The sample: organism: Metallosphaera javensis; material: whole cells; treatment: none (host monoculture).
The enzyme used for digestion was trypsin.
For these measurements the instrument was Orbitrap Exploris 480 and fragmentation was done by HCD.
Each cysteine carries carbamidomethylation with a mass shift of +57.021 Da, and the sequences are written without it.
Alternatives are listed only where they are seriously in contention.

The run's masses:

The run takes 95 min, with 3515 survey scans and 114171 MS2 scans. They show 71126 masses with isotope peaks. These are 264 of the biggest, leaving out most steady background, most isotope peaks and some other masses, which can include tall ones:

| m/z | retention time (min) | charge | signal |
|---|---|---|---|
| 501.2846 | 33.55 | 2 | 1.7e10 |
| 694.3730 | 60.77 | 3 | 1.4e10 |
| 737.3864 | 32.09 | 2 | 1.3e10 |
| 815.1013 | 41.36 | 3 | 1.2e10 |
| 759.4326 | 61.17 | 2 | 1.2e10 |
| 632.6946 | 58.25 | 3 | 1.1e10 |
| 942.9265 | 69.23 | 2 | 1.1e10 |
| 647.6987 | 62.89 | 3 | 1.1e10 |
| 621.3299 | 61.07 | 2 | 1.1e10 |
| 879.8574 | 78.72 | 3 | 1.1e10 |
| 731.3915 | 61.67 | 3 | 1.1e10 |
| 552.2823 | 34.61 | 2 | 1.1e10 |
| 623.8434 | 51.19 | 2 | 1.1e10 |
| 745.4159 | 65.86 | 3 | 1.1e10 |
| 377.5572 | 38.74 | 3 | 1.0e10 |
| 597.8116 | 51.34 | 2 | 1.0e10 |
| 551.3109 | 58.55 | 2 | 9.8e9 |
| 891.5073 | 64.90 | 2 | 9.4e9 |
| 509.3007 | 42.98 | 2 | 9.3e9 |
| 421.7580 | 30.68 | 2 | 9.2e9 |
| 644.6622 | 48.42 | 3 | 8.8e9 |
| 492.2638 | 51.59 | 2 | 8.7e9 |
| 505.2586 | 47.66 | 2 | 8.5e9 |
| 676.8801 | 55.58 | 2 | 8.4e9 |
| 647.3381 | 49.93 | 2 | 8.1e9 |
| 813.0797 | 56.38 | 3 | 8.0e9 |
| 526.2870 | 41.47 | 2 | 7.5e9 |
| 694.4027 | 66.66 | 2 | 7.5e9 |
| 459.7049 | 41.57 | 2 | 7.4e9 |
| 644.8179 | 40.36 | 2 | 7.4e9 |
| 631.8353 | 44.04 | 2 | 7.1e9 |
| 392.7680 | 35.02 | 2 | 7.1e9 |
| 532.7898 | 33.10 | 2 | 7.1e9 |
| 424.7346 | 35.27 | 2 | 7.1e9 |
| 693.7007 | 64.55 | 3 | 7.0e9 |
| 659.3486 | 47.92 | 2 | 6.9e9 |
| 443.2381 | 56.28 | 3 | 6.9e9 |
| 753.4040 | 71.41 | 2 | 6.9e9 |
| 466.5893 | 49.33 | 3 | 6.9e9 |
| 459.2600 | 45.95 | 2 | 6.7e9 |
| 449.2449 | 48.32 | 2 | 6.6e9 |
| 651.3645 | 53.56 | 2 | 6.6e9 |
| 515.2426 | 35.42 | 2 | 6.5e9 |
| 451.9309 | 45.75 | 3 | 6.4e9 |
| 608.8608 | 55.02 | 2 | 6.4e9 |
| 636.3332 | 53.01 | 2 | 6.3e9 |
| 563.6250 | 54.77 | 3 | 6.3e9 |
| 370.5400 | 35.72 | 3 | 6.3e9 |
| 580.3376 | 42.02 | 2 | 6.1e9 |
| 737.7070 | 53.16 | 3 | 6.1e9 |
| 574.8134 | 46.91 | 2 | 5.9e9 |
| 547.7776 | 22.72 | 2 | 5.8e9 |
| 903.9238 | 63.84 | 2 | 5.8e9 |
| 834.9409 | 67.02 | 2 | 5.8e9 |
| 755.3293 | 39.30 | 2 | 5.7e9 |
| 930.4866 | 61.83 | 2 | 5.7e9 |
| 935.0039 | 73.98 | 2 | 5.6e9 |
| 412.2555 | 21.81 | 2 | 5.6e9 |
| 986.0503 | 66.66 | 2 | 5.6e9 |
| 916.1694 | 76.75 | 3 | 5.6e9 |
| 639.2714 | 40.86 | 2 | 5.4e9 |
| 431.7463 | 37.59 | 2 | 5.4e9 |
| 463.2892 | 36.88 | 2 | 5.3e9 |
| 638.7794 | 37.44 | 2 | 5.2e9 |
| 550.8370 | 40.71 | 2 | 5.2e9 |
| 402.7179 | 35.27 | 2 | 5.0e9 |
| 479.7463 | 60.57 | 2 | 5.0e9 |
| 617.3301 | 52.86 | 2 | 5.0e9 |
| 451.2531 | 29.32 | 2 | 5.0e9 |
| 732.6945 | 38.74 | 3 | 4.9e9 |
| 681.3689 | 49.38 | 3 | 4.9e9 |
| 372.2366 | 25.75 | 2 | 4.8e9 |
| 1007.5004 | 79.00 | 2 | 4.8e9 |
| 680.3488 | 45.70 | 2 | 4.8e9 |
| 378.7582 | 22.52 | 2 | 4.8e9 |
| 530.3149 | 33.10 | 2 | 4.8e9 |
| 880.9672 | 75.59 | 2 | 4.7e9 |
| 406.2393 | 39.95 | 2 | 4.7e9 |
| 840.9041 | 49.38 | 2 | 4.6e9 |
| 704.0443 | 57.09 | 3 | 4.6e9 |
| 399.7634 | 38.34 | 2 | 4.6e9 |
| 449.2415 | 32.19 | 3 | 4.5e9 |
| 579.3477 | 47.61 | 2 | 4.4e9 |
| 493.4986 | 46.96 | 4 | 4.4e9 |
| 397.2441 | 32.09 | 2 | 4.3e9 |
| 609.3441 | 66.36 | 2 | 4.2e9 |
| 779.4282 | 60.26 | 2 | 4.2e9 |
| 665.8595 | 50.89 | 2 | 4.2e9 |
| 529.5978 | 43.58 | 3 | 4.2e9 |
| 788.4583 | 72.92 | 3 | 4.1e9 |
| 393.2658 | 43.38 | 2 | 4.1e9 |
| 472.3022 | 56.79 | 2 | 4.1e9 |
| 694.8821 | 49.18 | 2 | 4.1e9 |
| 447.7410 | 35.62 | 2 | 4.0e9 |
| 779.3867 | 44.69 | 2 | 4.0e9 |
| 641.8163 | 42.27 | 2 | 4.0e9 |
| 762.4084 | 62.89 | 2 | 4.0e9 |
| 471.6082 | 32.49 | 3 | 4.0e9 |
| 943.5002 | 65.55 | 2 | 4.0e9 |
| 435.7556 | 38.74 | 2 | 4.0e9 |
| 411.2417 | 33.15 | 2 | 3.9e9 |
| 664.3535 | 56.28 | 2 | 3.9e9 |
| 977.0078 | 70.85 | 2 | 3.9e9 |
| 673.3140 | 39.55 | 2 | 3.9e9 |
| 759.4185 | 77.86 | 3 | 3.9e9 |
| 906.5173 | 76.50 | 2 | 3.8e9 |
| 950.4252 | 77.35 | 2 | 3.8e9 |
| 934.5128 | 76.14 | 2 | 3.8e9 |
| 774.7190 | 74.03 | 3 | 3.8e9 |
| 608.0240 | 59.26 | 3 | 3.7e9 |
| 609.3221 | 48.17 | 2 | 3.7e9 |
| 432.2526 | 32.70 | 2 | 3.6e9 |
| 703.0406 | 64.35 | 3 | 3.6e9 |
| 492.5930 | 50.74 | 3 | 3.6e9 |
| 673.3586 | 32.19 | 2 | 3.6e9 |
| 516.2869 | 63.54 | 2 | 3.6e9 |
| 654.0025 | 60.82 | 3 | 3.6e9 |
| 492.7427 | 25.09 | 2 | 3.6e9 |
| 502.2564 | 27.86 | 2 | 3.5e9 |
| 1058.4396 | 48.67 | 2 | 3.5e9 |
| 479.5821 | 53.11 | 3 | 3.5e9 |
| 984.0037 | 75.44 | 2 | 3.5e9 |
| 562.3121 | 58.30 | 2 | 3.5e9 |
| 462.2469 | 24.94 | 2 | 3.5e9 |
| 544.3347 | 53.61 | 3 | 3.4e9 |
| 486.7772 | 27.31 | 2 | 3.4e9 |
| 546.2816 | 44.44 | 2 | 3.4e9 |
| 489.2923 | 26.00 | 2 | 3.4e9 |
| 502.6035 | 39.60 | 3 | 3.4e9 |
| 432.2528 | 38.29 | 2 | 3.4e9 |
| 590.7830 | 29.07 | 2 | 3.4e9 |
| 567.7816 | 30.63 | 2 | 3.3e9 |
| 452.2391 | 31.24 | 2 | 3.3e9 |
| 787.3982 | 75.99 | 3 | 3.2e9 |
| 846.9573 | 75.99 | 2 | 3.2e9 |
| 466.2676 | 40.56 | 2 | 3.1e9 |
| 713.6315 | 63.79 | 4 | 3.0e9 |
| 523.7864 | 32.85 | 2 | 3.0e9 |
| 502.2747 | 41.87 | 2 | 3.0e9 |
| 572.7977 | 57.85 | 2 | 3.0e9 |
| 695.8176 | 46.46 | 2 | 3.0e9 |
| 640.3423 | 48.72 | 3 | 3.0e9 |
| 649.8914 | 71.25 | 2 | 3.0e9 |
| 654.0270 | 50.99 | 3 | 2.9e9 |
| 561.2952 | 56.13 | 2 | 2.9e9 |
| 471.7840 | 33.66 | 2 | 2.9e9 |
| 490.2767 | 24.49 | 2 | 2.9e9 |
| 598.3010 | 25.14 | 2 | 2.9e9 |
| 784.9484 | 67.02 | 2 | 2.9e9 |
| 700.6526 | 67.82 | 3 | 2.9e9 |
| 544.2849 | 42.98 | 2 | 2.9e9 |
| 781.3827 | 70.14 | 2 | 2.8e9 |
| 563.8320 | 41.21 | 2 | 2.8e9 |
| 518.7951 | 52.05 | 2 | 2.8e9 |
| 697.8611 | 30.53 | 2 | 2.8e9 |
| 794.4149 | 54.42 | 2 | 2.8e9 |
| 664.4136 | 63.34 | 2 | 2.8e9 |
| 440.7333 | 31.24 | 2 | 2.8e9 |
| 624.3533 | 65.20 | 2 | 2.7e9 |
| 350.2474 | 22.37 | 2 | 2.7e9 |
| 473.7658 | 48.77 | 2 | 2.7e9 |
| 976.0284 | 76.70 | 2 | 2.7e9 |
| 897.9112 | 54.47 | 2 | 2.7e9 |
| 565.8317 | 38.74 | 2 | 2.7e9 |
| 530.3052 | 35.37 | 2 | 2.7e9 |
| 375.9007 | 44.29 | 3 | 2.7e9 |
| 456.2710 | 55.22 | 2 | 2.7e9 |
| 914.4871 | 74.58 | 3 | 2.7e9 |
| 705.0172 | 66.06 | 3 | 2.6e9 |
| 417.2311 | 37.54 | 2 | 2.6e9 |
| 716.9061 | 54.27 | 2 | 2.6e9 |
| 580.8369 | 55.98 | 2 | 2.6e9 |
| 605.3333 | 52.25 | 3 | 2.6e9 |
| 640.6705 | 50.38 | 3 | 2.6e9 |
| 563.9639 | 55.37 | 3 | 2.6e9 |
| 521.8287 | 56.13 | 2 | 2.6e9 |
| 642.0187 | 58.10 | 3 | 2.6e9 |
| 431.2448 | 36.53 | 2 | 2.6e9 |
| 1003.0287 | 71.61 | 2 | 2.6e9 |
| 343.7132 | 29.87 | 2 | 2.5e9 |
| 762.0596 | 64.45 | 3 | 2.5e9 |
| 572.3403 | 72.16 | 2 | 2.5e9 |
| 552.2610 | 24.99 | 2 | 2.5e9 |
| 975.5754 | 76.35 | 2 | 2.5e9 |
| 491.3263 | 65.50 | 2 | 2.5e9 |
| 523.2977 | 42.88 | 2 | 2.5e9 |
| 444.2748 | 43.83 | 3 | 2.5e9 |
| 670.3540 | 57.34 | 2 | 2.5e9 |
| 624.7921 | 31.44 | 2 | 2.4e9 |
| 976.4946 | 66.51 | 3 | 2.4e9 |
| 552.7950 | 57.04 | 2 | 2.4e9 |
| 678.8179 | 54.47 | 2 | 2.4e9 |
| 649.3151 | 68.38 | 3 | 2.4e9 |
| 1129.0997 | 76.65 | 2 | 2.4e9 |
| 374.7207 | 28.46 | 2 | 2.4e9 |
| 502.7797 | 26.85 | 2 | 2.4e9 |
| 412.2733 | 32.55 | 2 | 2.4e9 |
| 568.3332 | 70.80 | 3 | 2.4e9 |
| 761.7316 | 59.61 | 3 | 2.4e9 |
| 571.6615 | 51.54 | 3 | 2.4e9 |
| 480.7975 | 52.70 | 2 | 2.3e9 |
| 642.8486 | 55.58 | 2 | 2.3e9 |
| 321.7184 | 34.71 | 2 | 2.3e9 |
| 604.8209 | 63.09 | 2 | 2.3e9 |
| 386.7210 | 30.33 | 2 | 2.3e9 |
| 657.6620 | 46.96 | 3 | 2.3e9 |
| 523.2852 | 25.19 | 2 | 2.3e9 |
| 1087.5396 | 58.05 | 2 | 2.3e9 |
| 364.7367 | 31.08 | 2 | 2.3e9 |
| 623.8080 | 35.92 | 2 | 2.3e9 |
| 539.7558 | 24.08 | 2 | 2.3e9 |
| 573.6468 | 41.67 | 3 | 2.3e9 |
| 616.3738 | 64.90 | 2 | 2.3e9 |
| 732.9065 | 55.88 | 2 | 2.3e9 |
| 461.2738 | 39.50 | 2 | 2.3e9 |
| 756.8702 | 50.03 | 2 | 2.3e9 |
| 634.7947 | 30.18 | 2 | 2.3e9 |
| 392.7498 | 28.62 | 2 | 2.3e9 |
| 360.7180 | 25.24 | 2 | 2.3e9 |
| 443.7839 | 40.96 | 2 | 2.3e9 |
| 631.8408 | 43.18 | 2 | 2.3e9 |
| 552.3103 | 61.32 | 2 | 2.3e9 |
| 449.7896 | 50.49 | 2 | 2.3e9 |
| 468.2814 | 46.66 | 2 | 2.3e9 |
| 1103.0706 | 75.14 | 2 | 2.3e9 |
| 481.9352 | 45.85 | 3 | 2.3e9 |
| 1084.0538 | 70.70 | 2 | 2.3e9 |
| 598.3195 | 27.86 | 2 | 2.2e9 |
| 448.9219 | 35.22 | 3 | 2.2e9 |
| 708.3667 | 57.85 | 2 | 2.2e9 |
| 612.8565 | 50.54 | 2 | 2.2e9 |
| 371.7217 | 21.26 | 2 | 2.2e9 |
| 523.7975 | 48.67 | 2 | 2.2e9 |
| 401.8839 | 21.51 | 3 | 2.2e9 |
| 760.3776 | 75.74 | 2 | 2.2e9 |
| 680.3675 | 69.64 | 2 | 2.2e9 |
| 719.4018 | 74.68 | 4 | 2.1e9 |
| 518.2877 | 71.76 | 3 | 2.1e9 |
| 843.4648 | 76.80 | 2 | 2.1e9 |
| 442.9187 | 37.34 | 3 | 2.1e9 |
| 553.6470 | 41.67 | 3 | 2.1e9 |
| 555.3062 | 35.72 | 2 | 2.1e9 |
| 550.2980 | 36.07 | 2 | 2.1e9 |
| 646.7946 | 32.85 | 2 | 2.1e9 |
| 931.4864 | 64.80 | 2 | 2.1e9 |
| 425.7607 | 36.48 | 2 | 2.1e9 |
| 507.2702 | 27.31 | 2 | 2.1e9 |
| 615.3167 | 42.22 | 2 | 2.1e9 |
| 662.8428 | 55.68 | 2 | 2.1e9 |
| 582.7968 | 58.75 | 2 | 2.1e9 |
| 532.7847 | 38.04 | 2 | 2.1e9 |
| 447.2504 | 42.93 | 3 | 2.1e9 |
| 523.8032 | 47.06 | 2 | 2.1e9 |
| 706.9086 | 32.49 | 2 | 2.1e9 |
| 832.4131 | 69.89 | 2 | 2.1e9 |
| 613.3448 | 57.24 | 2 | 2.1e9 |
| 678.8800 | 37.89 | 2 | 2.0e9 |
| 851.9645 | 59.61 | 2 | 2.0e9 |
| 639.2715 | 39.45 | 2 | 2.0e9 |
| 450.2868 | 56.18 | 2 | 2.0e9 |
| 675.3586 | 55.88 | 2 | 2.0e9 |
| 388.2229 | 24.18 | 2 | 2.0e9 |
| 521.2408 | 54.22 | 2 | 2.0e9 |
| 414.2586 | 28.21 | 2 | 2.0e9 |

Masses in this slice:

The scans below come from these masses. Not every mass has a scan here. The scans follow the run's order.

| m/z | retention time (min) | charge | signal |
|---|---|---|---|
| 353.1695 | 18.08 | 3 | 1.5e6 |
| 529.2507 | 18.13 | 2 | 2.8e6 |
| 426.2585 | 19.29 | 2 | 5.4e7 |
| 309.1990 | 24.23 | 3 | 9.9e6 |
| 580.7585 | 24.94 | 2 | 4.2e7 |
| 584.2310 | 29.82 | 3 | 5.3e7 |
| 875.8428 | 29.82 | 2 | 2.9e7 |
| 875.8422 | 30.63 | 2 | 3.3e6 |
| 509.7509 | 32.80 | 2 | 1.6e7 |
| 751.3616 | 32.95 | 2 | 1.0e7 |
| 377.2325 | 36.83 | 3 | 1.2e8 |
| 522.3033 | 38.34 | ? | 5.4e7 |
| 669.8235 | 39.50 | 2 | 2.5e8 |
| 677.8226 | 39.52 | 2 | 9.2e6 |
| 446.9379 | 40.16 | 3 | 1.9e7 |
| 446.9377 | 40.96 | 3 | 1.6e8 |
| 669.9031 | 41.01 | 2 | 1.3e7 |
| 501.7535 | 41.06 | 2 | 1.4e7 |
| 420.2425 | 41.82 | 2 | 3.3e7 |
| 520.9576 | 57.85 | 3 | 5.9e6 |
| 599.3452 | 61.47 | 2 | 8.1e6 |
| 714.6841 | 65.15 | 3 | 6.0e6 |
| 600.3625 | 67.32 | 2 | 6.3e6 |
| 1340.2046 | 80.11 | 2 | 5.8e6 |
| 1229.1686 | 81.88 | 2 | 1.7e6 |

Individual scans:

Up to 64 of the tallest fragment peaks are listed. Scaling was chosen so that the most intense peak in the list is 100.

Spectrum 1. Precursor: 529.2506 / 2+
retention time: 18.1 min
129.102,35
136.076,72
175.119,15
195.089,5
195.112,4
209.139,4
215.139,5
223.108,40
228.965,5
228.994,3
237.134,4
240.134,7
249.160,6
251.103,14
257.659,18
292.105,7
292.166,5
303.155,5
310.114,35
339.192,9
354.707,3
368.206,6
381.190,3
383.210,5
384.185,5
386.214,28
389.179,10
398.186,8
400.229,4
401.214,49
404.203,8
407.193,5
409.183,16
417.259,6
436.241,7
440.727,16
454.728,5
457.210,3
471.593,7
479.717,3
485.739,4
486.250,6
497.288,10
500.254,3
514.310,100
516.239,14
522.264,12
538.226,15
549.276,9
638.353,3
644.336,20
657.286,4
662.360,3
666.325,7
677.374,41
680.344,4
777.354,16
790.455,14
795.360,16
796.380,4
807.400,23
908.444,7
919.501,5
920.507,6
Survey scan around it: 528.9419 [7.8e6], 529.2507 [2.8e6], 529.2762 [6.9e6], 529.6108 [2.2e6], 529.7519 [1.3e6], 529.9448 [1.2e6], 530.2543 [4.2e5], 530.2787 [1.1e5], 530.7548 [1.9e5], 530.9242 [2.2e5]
Peptide call: SYYKDPER (confident)
Labelled peaks:
m/z 136.08: immonium Y
m/z 401.21: y3+
m/z 223.11: a2+
m/z 807.40: y6+
m/z 644.34: y5+
m/z 175.12: y1+
m/z 251.10: b2+
m/z 516.24: y4+
m/z 404.20: y6++
m/z 384.19: y3-NH3+
m/z 407.19: int. YKD
m/z 657.29: b5+
m/z 485.74: y7++

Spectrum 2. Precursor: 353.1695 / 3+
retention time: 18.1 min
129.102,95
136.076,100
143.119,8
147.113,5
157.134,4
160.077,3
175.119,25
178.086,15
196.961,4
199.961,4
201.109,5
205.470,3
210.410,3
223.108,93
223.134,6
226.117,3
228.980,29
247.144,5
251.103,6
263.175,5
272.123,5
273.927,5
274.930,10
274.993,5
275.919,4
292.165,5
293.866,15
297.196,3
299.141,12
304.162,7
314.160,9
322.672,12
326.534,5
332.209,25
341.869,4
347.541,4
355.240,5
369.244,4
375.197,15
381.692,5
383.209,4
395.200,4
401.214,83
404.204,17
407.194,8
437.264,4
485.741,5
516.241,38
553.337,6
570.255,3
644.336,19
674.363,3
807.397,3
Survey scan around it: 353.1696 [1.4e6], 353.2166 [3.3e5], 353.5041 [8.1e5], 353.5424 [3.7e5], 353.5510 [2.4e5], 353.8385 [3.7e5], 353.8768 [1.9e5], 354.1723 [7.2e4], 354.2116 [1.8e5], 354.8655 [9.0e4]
The same neutral mass as scan 1, in a different charge state and at about the same time. Shared peaks include scan 1's b2+, y1+, y3+, y4+, y5+, y6+, y6++ and y7++.
Peptide call: SYYKDPER (confident)
Labelled peaks:
m/z 136.08: immonium Y
m/z 223.11: a2+
m/z 401.21: y3+
m/z 516.24: y4+
m/z 175.12: y1+
m/z 644.34: y5+
m/z 404.20: y6++
m/z 322.67: y5++
m/z 314.16: y5-NH3++
m/z 407.19: int. YKD
m/z 304.16: y2+
m/z 251.10: b2+
m/z 485.74: y7++
m/z 292.17: int. YK
m/z 201.11: y3++
m/z 383.21: y3-H2O+
m/z 395.20: y6-H2O++
m/z 570.26: int. YYKD
m/z 807.40: y6+

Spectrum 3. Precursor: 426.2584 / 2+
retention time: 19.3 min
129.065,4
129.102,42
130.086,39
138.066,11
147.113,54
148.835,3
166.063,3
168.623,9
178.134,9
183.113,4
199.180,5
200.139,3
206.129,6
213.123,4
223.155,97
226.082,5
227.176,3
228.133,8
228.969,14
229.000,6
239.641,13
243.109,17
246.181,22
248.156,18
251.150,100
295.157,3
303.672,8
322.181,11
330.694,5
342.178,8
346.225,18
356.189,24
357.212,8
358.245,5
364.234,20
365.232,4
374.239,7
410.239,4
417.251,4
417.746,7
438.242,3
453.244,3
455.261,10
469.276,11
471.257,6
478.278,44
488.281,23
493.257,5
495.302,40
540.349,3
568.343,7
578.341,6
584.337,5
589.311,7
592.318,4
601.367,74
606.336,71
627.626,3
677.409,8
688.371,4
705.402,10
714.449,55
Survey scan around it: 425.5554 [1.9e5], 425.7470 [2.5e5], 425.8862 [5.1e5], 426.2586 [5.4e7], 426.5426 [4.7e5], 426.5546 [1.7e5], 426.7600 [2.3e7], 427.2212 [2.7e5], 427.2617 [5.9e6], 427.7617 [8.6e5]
Peptide call: HLINQVK (confident)
Labelled peaks:
m/z 251.15: b2+
m/z 223.16: a2+
m/z 601.37: y5+
m/z 606.34: b5+
m/z 714.45: y6+
m/z 147.11: y1+
m/z 478.28: b4+
m/z 129.10: y1-H2O+
m/z 130.09: y1-NH3+
m/z 488.28: y4+
m/z 246.18: y2+
m/z 364.23: b3+
m/z 346.23: b3-H2O+
m/z 243.11: int. NQ
m/z 239.64: b4++
m/z 469.28: int. LINQ
m/z 455.26: int. INQV
m/z 705.40: b6+
m/z 303.67: b5++
m/z 357.21: y3-NH3+
m/z 677.41: a6+
m/z 228.13: int. IN
m/z 342.18: int. NQV
m/z 417.75: prec-NH3++
m/z 589.31: b5-NH3+
m/z 374.24: y3+
m/z 578.34: a5+
m/z 471.26: y4-NH3+
m/z 584.34: y5-NH3+
m/z 199.18: int. LI-CO
m/z 417.25: prec-H2O++
m/z 688.37: b6-NH3+
m/z 295.16: b5-NH3++
m/z 227.18: int. LI
m/z 200.14: int. IN-CO

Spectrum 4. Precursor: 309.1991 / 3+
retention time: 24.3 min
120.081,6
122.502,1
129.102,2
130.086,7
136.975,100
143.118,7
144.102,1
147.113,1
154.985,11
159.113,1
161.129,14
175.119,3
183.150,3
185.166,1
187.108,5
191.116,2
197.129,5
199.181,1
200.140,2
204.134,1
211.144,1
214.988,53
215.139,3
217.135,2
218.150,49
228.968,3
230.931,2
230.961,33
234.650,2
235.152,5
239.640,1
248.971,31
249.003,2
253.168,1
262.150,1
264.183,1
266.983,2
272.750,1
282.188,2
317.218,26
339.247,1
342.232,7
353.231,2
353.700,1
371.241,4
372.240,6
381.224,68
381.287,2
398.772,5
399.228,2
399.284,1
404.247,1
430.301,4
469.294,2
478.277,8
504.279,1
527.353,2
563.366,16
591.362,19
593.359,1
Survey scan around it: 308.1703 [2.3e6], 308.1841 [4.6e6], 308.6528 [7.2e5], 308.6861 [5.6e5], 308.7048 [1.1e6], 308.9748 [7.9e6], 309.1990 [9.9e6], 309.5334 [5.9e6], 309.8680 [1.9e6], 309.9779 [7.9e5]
Peptide call: RLEPLGLK (doubtful)
Labelled peaks:
m/z 381.22: b3-H2O+
m/z 317.22: y3+
m/z 591.36: b5-H2O+
m/z 478.28: b4-H2O+
m/z 130.09: y1-NH3+
m/z 430.30: y4+
m/z 371.24: a3+
m/z 129.10: y1-H2O+
m/z 527.35: y5+
m/z 191.12: b3-H2O++
m/z 399.23: b3+
m/z 253.17: b2-NH3+
m/z 159.11: y3++
m/z 147.11: y1+
m/z 264.18: y5++
m/z 239.64: b4-H2O++

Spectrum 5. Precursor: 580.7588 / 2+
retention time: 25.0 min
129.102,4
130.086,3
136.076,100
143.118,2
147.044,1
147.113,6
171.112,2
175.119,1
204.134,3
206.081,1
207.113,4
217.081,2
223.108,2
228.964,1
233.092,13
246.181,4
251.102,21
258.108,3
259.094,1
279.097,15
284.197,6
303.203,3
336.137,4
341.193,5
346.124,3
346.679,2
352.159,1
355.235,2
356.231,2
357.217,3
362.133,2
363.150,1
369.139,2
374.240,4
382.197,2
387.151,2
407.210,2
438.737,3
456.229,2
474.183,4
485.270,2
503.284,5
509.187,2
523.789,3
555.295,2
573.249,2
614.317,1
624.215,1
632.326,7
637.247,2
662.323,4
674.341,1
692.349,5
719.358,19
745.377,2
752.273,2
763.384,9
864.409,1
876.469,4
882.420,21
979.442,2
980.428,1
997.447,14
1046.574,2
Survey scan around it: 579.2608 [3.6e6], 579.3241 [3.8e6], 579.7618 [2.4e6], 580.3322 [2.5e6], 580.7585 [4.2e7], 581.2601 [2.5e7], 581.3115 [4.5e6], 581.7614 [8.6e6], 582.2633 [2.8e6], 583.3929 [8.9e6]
Peptide call: YDYSEEQVK (confident)
Labelled peaks:
m/z 136.08: immonium Y
m/z 251.10: a2+
m/z 882.42: y7+
m/z 719.36: y6+
m/z 279.10: b2+
m/z 997.45: y8+
m/z 632.33: y5+
m/z 147.11: y1+
m/z 503.28: y4+
m/z 246.18: y2+
m/z 129.10: y1-H2O+
m/z 474.18: int. SEEQ
m/z 374.24: y3+
m/z 130.09: y1-NH3+
m/z 346.12: int. SEE
m/z 258.11: int. EQ
m/z 357.22: y3-NH3+
m/z 387.15: int. EEQ
m/z 356.23: y3-H2O+
m/z 217.08: int. SE
m/z 485.27: y4-H2O+
m/z 369.14: int. EEQ-H2O
m/z 979.44: y8-H2O+
m/z 509.19: int. YSEE
m/z 864.41: y7-H2O+
m/z 614.32: y5-H2O+
m/z 259.09: int. EE
m/z 980.43: y8-NH3+

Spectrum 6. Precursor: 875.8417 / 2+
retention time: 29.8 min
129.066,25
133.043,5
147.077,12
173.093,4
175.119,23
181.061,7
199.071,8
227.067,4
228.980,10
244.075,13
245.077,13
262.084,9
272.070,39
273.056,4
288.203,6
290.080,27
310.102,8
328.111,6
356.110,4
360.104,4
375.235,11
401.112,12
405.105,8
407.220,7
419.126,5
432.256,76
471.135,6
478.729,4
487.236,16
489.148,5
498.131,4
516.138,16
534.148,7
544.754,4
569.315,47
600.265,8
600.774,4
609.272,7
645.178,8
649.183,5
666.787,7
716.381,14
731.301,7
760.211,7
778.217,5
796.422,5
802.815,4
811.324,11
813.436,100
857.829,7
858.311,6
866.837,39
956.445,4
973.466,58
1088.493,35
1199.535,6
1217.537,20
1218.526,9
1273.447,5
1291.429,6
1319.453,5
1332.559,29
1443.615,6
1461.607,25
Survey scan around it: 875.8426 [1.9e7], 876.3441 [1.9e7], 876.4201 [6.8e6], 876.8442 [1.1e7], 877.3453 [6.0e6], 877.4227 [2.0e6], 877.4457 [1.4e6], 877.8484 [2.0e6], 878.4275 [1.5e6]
Peptide call: ECEDEDCPFHGS(+27.99)LK (fairly confident)
Labelled peaks:
m/z 813.44: y7+
m/z 432.26: y4+
m/z 973.47: y8+
m/z 569.32: y5+
m/z 272.07: b2-H2O+
m/z 866.84: prec-H2O++
m/z 1088.49: y9+
m/z 1332.56: y11+
m/z 290.08: b2+
m/z 1461.61: y12+
m/z 1217.54: y10+
m/z 487.24: y8++
m/z 516.14: b4-H2O+
m/z 716.38: y6+
m/z 245.08: int. ED
m/z 401.11: b3-H2O+
m/z 811.32: y13++
m/z 262.08: a2+
m/z 645.18: b5-H2O+
m/z 600.27: y10-H2O++
m/z 731.30: y12++
m/z 609.27: y10++
m/z 407.22: y7++
m/z 666.79: y11++
m/z 534.15: b4+
m/z 760.21: b6-H2O+
m/z 1199.54: y10-H2O+
m/z 1443.62: y12-H2O+
m/z 778.22: b6+
m/z 419.13: b3+
m/z 1319.45: b10+
m/z 489.15: int. EDED
m/z 133.04: immonium C(cam)
m/z 796.42: y7-NH3+
m/z 478.73: y8-NH3++
m/z 956.45: y8-NH3+
m/z 544.75: y9++
m/z 227.07: int. ED-H2O
m/z 802.82: y13-NH3++

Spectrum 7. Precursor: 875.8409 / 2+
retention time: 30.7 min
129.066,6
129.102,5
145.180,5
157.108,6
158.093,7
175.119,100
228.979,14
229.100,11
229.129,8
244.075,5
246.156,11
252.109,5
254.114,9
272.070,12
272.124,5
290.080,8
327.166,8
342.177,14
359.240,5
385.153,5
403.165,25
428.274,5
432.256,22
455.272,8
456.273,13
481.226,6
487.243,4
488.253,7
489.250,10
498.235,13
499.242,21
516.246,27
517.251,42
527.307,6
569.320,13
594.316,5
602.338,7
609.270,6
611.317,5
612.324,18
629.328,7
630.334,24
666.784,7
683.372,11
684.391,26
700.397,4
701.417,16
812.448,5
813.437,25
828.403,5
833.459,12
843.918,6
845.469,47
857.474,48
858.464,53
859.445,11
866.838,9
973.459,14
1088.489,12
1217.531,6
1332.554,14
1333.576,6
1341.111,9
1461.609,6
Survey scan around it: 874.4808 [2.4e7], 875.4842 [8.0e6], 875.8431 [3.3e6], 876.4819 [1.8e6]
Peptide call: ECEDEDCPFHGS(+27.99)LK (doubtful)
Labelled peaks:
m/z 813.44: y7+
m/z 973.46: y8+
m/z 1332.55: y11+
m/z 272.07: b2-H2O+
m/z 1088.49: y9+
m/z 866.84: prec-H2O++
m/z 290.08: b2+
m/z 666.78: y11++
m/z 1217.53: y10+
m/z 1461.61: y12+
m/z 609.27: y10++
m/z 129.10: y1-H2O+
m/z 487.24: y8++

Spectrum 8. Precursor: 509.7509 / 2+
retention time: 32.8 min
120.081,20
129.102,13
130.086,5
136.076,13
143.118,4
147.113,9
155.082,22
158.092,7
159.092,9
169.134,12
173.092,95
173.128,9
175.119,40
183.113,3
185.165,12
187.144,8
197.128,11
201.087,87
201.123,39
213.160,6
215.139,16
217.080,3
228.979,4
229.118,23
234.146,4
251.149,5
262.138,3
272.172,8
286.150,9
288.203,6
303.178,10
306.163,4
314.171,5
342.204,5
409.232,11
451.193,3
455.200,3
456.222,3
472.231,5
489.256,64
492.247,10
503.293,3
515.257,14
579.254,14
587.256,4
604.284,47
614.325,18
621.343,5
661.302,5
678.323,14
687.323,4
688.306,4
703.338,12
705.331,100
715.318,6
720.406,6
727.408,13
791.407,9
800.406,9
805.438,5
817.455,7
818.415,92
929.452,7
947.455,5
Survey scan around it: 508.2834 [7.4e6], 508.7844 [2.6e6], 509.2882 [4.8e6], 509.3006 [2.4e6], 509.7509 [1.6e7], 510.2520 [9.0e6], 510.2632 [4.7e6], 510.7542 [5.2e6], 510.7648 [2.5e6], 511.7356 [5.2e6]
Peptide call: AELTDWQR (confident)
Labelled peaks:
m/z 705.33: y5+
m/z 173.09: a2+
m/z 818.42: y6+
m/z 201.09: b2+
m/z 489.26: y3+
m/z 604.28: y4+
m/z 175.12: y1+
m/z 215.14: int. LT
m/z 197.13: int. LT-H2O
m/z 303.18: y2+
m/z 286.15: y2-NH3+
m/z 800.41: y6-H2O+
m/z 159.09: immonium W
m/z 187.14: int. LT-CO
m/z 158.09: y1-NH3+
m/z 929.45: y7-H2O+
m/z 947.46: y7+
m/z 472.23: y3-NH3+
m/z 314.17: b3+
m/z 688.31: y5-NH3+
m/z 587.26: y4-NH3+
m/z 687.32: y5-H2O+
m/z 217.08: int. TD

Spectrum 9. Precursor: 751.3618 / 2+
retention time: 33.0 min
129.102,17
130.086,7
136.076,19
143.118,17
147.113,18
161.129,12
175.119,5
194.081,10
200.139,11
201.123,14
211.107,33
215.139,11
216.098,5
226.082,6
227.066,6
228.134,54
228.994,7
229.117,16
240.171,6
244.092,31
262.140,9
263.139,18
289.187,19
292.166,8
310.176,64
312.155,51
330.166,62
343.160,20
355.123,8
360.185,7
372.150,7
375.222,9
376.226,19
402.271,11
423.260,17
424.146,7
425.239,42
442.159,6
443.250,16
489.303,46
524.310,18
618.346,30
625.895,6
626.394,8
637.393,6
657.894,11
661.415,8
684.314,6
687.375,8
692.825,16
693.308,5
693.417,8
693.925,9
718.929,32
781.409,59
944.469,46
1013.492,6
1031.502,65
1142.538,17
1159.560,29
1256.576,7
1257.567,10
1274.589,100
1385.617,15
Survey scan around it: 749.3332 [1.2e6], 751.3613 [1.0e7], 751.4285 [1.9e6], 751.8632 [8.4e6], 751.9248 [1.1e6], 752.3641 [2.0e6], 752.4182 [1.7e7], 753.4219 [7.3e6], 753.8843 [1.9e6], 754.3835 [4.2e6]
Peptide call: unidentified

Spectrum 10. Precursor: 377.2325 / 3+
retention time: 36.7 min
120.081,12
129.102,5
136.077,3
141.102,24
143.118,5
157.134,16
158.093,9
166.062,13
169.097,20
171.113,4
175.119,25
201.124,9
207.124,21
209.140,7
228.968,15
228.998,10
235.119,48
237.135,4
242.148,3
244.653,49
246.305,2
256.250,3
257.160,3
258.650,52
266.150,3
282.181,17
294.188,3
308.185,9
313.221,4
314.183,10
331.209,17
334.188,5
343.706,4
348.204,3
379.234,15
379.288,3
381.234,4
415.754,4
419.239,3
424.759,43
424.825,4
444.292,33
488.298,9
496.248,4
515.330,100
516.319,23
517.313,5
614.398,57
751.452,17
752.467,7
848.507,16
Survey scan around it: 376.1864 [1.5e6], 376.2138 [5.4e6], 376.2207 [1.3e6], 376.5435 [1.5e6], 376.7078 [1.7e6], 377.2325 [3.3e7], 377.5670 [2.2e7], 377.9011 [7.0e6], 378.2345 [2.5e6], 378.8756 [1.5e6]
Peptide call: unknown

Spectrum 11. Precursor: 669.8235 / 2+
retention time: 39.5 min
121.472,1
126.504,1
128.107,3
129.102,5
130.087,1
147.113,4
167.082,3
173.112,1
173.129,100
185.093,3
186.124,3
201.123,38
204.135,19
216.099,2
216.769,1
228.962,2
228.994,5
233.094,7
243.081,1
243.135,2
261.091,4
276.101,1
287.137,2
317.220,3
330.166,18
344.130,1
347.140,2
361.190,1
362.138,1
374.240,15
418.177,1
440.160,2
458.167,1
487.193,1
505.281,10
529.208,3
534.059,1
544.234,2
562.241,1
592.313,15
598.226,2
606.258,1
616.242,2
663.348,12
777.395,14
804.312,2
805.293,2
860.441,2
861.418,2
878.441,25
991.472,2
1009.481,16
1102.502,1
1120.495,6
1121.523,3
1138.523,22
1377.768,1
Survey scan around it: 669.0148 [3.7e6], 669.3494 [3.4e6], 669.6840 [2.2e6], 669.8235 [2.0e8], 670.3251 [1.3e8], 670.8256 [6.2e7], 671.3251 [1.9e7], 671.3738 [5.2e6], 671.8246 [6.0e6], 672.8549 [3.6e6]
Peptide call: SIEMTNASMGIGK (confident)
Labelled peaks:
m/z 173.13: a2+
m/z 201.12: b2+
m/z 878.44: y9+
m/z 1138.52: y11+
m/z 204.14: y2+
m/z 330.17: b3+
m/z 1009.48: y10+
m/z 592.31: y6+
m/z 374.24: y4+
m/z 777.40: y8+
m/z 663.35: y7+
m/z 505.28: y5+
m/z 233.09: int. MT
m/z 129.10: y1-H2O+
m/z 261.09: int. EM
m/z 147.11: y1+
m/z 317.22: y3+
m/z 186.12: y2-H2O+
m/z 243.14: int. IE
m/z 861.42: y9-NH3+
m/z 991.47: y10-H2O+
m/z 347.14: int. MTN
m/z 216.10: int. TN
m/z 287.14: int. TNA
m/z 344.13: int. EMT-H2O
m/z 243.08: int. EM-H2O
m/z 362.14: int. EMT
m/z 130.09: y1-NH3+
m/z 418.18: int. MTNA
m/z 276.10: int. SMG

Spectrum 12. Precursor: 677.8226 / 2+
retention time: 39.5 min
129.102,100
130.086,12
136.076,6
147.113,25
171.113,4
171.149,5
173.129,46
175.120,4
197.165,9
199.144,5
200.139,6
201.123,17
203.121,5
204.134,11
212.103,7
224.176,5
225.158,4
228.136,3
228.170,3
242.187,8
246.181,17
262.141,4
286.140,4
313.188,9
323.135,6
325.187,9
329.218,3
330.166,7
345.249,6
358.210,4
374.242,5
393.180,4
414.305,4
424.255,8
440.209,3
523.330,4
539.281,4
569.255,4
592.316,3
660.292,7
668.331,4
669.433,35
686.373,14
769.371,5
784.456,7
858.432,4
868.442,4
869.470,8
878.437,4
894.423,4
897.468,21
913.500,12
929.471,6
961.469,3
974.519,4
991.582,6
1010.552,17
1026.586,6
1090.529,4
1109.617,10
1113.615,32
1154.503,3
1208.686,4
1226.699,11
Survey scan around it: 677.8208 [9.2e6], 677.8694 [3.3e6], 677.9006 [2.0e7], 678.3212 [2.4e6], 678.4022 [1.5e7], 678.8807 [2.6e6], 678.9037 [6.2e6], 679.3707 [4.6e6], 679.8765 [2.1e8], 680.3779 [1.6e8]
Against scan 11, the neutral mass is about 16.00 Da heavier. The peaks in common include scan 11's b2+, b3+, y1+, y2+, y4+, y6+ and y9+. Shifted by that mass: that scan's y11+ to 1154.50.
Peptide call: SIEM(+15.99)TNASMGIGK (fairly confident)
Labelled peaks:
m/z 129.10: y1-H2O+
m/z 173.13: a2+
m/z 147.11: y1+
m/z 201.12: b2+
m/z 130.09: y1-NH3+
m/z 204.13: y2+
m/z 330.17: b3+
m/z 374.24: y4+
m/z 569.26: y11-NH3++
m/z 878.44: y9+
m/z 228.14: int. GIG
m/z 592.32: y6+
m/z 1154.50: y11+
Apparently also in the isolation window: KLSIEDPNLVVK (2+, m/z 677.90): b2+ 242.19, y2+ 246.18, b3+ 329.22, y3+ 345.25, y6+ 669.43, b6+ 686.37, y7+ 784.46, b8+ 897.47, y8+ 913.50, b9+ 1010.55, y9+ 1026.59, b10+ 1109.62, y10+ 1113.62, b11+ 1208.69, y11+ 1226.70

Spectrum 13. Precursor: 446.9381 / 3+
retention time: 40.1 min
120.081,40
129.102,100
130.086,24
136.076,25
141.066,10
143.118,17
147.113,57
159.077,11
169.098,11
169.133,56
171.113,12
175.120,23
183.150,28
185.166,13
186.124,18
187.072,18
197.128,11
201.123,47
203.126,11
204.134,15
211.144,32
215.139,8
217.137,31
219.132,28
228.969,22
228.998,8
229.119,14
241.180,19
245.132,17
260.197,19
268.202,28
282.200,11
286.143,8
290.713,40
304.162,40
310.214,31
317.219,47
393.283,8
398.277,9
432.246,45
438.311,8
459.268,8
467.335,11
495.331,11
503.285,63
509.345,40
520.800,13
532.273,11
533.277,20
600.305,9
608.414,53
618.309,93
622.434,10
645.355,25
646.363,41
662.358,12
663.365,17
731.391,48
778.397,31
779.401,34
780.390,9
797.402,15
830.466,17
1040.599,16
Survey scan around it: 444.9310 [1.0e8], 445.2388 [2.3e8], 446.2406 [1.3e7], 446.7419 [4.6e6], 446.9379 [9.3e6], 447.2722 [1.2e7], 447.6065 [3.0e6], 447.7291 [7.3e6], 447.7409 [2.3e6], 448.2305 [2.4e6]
Peptide call: LGKPLVLDADGLK (confident)
Labelled peaks:
m/z 129.10: y1-H2O+
m/z 618.31: y6+
m/z 503.29: y5+
m/z 147.11: y1+
m/z 608.41: b6+
m/z 731.39: y7+
m/z 317.22: y3+
m/z 432.25: y4+
m/z 509.35: b5+
m/z 310.21: int. PLV
m/z 130.09: y1-NH3+
m/z 260.20: y2+
m/z 143.12: a2+
m/z 830.47: y8+
m/z 1040.60: y10+
m/z 520.80: y10++
m/z 171.11: b2+
m/z 600.31: y6-H2O+
m/z 438.31: int. KPLV
m/z 286.14: int. DGL

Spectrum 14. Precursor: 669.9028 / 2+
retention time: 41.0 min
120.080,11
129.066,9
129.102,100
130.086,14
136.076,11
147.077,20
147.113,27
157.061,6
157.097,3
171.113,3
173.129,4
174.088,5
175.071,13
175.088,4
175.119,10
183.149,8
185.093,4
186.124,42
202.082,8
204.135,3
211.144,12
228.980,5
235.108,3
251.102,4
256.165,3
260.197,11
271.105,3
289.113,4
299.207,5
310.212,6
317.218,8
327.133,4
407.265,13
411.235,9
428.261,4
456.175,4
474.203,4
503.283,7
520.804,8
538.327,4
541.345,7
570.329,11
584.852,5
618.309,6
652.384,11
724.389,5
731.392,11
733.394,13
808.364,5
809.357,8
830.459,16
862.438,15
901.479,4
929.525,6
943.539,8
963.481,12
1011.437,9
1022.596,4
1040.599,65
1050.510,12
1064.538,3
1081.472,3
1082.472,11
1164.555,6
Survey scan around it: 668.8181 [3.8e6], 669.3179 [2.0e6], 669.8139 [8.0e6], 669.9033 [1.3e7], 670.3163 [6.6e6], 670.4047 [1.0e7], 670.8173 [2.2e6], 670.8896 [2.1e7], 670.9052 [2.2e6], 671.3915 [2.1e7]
Same neutral mass as scan 13, in a different charge state. The peaks in common include scan 13's y2+, y3+, y5+, y6+, y7+, y8+, y10+ and y10++.
Peptide call: LGKPLVLDADGLK (confident)
Labelled peaks:
m/z 129.10: y1-H2O+
m/z 1040.60: y10+
m/z 147.11: y1+
m/z 830.46: y8+
m/z 130.09: y1-NH3+
m/z 260.20: y2+
m/z 731.39: y7+
m/z 317.22: y3+
m/z 943.54: y9+
m/z 520.80: y10++
m/z 503.28: y5+
m/z 618.31: y6+
m/z 310.21: int. PLV
m/z 299.21: b3+
m/z 584.85: y11++
m/z 1022.60: b10+
m/z 538.33: int. PLVLD
m/z 171.11: b2+

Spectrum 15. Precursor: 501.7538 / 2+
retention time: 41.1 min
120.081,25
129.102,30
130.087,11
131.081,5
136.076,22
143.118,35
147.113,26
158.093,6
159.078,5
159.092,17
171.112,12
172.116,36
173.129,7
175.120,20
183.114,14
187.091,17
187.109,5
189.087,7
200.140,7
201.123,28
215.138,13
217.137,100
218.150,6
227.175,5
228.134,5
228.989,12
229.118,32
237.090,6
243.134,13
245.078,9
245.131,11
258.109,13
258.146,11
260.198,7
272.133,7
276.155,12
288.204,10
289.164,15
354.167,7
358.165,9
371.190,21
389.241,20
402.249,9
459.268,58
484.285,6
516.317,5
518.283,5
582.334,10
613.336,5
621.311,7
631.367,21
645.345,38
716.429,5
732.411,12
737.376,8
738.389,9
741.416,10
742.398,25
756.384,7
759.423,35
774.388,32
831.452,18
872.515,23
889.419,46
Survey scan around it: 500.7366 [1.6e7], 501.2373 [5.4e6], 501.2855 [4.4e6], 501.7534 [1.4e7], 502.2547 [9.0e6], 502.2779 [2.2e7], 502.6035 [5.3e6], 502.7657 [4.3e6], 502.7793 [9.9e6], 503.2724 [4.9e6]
Peptide call: IDEWGLGGR (confident)
Labelled peaks:
m/z 459.27: y5+
m/z 889.42: y8+
m/z 645.35: y6+
m/z 774.39: y7+
m/z 229.12: b2+
m/z 201.12: a2+
m/z 175.12: y1+
m/z 159.09: immonium W
m/z 289.16: y3+
m/z 402.25: y4+
m/z 358.17: b3+
m/z 756.38: y7-H2O+
m/z 272.13: y3-NH3+
m/z 158.09: y1-NH3+
m/z 228.13: int. GLG

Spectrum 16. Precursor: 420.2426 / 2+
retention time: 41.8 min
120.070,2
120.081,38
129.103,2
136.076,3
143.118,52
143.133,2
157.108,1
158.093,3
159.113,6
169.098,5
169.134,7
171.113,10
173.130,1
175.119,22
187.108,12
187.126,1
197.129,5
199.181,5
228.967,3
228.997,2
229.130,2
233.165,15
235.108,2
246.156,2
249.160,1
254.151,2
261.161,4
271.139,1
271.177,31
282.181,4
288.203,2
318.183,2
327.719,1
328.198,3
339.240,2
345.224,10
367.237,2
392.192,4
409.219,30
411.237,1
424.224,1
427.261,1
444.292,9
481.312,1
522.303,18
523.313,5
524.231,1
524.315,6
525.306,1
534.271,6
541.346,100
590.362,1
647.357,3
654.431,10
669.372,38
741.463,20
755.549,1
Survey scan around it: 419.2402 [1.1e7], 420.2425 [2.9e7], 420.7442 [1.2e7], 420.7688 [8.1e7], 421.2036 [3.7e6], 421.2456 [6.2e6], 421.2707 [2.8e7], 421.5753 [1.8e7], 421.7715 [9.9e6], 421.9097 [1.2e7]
Peptide call: GIFIYAR (confident)
Labelled peaks:
m/z 143.12: a2+
m/z 669.37: y5+
m/z 120.08: immonium F
m/z 409.22: y3+
m/z 175.12: y1+
m/z 522.30: y4+
m/z 233.17: int. IF-CO
m/z 171.11: b2+
m/z 261.16: int. IF
m/z 392.19: y3-NH3+
m/z 647.36: b6-H2O+
m/z 136.08: immonium Y
m/z 158.09: y1-NH3+
m/z 318.18: b3+
m/z 229.13: y2-NH3+
m/z 246.16: y2+
m/z 235.11: int. YA
m/z 424.22: int. FIY
m/z 411.24: prec-H2O++
m/z 157.11: y1-H2O+
Apparently also in the isolation window: VSIPVGLR (2+, m/z 420.77): b2+ 187.11, y2+ 288.20, y3+ 345.22, y4+ 444.29, y5+ 541.35, y6+ 654.43, y7+ 741.46

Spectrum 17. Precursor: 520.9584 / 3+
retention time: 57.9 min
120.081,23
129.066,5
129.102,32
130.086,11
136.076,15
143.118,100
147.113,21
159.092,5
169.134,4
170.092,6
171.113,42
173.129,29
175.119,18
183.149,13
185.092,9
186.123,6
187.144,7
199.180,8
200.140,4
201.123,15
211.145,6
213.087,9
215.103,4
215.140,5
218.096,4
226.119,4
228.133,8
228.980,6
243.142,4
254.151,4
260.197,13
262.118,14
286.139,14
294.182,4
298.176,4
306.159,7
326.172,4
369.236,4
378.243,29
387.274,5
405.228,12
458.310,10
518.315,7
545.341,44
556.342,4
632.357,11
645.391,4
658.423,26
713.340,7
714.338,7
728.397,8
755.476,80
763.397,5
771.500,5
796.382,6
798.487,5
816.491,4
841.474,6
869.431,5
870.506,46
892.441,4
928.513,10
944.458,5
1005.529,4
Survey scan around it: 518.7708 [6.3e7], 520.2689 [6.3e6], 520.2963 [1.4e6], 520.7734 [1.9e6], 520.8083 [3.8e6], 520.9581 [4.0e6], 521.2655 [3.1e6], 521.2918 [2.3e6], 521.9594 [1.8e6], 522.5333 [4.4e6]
Peptide call: SLNKLLEMNLVMR (fairly confident)
Labelled peaks:
m/z 173.13: a2+
m/z 175.12: y1+
m/z 201.12: b2+
m/z 405.23: y3+
m/z 632.36: y5+
m/z 306.16: y2+
m/z 518.32: y4+
m/z 798.49: b7+
m/z 763.40: y6+
m/z 1005.53: y8+
m/z 892.44: y7+
m/z 556.34: b5+

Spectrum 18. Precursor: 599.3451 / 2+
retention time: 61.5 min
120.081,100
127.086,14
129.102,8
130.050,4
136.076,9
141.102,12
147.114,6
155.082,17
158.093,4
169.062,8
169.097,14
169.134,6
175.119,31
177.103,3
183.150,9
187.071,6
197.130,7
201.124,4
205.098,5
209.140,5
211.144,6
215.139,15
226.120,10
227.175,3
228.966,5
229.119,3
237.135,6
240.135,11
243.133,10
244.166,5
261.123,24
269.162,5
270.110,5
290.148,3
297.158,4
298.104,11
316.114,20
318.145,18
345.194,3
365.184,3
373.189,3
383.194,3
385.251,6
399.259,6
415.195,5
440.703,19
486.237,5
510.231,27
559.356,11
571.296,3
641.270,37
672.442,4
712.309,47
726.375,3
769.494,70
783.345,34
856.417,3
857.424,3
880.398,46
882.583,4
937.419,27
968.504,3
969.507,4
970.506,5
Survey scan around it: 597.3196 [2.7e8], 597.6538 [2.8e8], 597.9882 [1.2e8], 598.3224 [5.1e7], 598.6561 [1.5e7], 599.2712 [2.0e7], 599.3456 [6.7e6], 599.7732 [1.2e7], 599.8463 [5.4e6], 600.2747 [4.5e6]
Peptide call: no confident match

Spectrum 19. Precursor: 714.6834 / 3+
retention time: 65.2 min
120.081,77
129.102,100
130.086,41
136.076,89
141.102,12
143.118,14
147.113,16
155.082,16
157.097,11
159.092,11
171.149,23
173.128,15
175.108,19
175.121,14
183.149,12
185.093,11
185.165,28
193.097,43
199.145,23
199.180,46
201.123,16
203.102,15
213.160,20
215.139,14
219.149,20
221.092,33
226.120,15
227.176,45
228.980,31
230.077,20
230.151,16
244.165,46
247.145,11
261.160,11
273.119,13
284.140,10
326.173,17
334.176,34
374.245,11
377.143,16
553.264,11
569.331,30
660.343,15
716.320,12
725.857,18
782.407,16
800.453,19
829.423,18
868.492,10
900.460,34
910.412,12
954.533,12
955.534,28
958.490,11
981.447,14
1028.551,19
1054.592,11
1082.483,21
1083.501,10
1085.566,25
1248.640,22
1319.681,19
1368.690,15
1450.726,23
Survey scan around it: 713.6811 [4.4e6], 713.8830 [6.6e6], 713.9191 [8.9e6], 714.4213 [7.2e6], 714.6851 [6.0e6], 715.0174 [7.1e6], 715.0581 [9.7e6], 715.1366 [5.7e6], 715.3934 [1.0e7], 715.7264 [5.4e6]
Peptide call: TTDNFIMAGYRALYNTYK (fairly confident)
Labelled peaks:
m/z 129.10: y1-H2O+
m/z 136.08: immonium Y
m/z 120.08: immonium F
m/z 130.09: y1-NH3+
m/z 1450.73: y12+
m/z 1248.64: y10+
m/z 1028.55: y8+
m/z 175.11: a2+
m/z 1319.68: y11+
m/z 725.86: y12++
m/z 782.41: y13++
m/z 377.14: int. DNF
m/z 147.11: y1+
m/z 660.34: y11++
m/z 203.10: b2+
m/z 185.09: b2-H2O+

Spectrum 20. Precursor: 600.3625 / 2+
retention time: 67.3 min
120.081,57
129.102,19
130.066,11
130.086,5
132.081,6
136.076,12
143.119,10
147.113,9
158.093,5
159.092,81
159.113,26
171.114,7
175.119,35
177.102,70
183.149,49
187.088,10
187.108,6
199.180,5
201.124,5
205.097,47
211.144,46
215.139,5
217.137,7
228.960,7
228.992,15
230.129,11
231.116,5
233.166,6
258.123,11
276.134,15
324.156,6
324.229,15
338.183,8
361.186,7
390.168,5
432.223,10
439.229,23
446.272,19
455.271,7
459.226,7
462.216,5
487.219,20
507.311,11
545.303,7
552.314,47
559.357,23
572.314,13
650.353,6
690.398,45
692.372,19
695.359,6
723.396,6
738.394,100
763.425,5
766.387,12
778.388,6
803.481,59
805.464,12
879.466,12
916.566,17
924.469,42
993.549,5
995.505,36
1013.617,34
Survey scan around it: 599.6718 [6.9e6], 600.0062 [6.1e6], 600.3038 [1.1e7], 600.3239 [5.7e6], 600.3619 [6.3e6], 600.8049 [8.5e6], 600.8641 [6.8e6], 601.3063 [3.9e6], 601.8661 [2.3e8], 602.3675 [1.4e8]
Peptide call: SVPLLMIGTLR (confident)
Labelled peaks:
m/z 803.48: y7+
m/z 690.40: y6+
m/z 175.12: y1+
m/z 1013.62: y9+
m/z 159.11: a2+
m/z 559.36: y5+
m/z 446.27: y4+
m/z 916.57: y8+
m/z 324.23: int. PLL
m/z 507.31: y9++
m/z 455.27: int. PLLM
m/z 187.11: b2+
m/z 158.09: y1-NH3+

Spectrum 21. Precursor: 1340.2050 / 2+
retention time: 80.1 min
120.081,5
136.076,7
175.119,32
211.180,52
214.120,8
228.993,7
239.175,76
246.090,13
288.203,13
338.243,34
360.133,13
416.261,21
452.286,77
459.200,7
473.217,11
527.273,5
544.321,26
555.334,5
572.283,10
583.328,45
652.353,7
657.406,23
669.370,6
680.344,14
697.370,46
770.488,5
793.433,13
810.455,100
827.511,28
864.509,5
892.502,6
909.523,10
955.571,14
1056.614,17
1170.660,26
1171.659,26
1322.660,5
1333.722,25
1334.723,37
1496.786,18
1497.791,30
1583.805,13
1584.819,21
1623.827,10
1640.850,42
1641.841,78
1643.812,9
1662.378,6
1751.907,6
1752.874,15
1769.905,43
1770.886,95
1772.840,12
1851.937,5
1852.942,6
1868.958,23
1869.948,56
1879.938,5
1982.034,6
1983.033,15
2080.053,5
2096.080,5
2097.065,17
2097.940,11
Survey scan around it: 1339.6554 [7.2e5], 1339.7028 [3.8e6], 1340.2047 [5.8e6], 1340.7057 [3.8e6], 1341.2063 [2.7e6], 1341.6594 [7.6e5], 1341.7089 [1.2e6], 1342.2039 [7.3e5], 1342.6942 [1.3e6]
Peptide call: unassigned

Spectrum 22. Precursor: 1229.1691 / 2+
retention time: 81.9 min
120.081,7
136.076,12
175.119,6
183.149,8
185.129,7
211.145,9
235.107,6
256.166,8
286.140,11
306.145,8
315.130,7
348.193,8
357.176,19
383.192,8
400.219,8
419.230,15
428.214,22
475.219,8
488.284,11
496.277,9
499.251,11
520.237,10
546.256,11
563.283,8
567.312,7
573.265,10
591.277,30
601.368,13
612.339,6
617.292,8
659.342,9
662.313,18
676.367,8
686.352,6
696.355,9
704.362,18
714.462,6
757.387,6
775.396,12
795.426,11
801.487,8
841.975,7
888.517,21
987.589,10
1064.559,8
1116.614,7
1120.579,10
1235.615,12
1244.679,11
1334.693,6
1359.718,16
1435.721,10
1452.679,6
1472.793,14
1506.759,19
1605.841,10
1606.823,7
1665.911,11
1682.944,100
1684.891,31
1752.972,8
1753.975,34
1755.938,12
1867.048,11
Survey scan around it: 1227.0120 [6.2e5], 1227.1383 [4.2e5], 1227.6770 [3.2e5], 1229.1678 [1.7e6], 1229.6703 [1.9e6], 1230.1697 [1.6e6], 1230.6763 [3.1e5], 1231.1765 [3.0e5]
Peptide call: GDLAAYLAPIIDQEVSSILNQVK (confident)
Labelled peaks:
m/z 1682.94: y15+
m/z 1753.98: y16+
m/z 591.28: b6+
m/z 428.21: b5+
m/z 888.52: y8+
m/z 357.18: b4+
m/z 704.36: b7+
m/z 1359.72: y12+
m/z 419.23: int. LAAY
m/z 1472.79: y13+
m/z 601.37: y5+
m/z 775.40: b8+
m/z 136.08: immonium Y
m/z 1244.68: y11+
m/z 1867.05: y17+
m/z 286.14: b3+
m/z 1665.91: y15-NH3+
m/z 488.28: y4+
m/z 987.59: y9+
m/z 573.27: b6-H2O+
m/z 696.36: int. PIIDQE
m/z 211.15: int. PI
m/z 348.19: int. AYL
m/z 563.28: a6+
m/z 400.22: a5+
m/z 306.15: int. AAY
m/z 183.15: int. PI-CO
m/z 801.49: y7+
m/z 676.37: a7+
m/z 256.17: int. LAA
m/z 185.13: int. LA
m/z 567.31: int. PIIDQ
m/z 1116.61: y10+
m/z 841.98: y15++
m/z 235.11: int. AY
m/z 757.39: b8-H2O+
m/z 714.46: y6+
m/z 686.35: b7-H2O+

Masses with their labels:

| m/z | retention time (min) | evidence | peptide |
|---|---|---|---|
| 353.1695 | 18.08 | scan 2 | SYYKDPER |
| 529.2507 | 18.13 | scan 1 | SYYKDPER |
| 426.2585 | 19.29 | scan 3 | HLINQVK |
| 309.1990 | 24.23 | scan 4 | RLEPLGLK (only a guess) |
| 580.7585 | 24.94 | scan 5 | YDYSEEQVK |
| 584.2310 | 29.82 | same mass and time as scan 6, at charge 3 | ECEDEDCPFHGS(+27.99)LK |
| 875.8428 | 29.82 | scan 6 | ECEDEDCPFHGS(+27.99)LK |
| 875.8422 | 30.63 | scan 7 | ECEDEDCPFHGS(+27.99)LK (only a guess) |
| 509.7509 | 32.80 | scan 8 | AELTDWQR |
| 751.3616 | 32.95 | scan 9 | unknown |
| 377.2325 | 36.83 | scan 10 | unknown |
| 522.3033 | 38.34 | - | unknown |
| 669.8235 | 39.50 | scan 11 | SIEMTNASMGIGK |
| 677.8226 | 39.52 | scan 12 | SIEM(+15.99)TNASMGIGK |
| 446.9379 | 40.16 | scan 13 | LGKPLVLDADGLK |
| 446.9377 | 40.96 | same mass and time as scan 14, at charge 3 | LGKPLVLDADGLK |
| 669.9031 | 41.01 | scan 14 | LGKPLVLDADGLK |
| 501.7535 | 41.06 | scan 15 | IDEWGLGGR |
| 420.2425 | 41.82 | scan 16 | GIFIYAR |
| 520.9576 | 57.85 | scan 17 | SLNKLLEMNLVMR |
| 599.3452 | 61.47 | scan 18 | unknown |
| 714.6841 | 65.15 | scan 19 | TTDNFIMAGYRALYNTYK |
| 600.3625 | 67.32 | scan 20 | SVPLLMIGTLR |
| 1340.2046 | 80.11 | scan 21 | unknown |
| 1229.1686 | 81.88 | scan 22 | GDLAAYLAPIIDQEVSSILNQVK |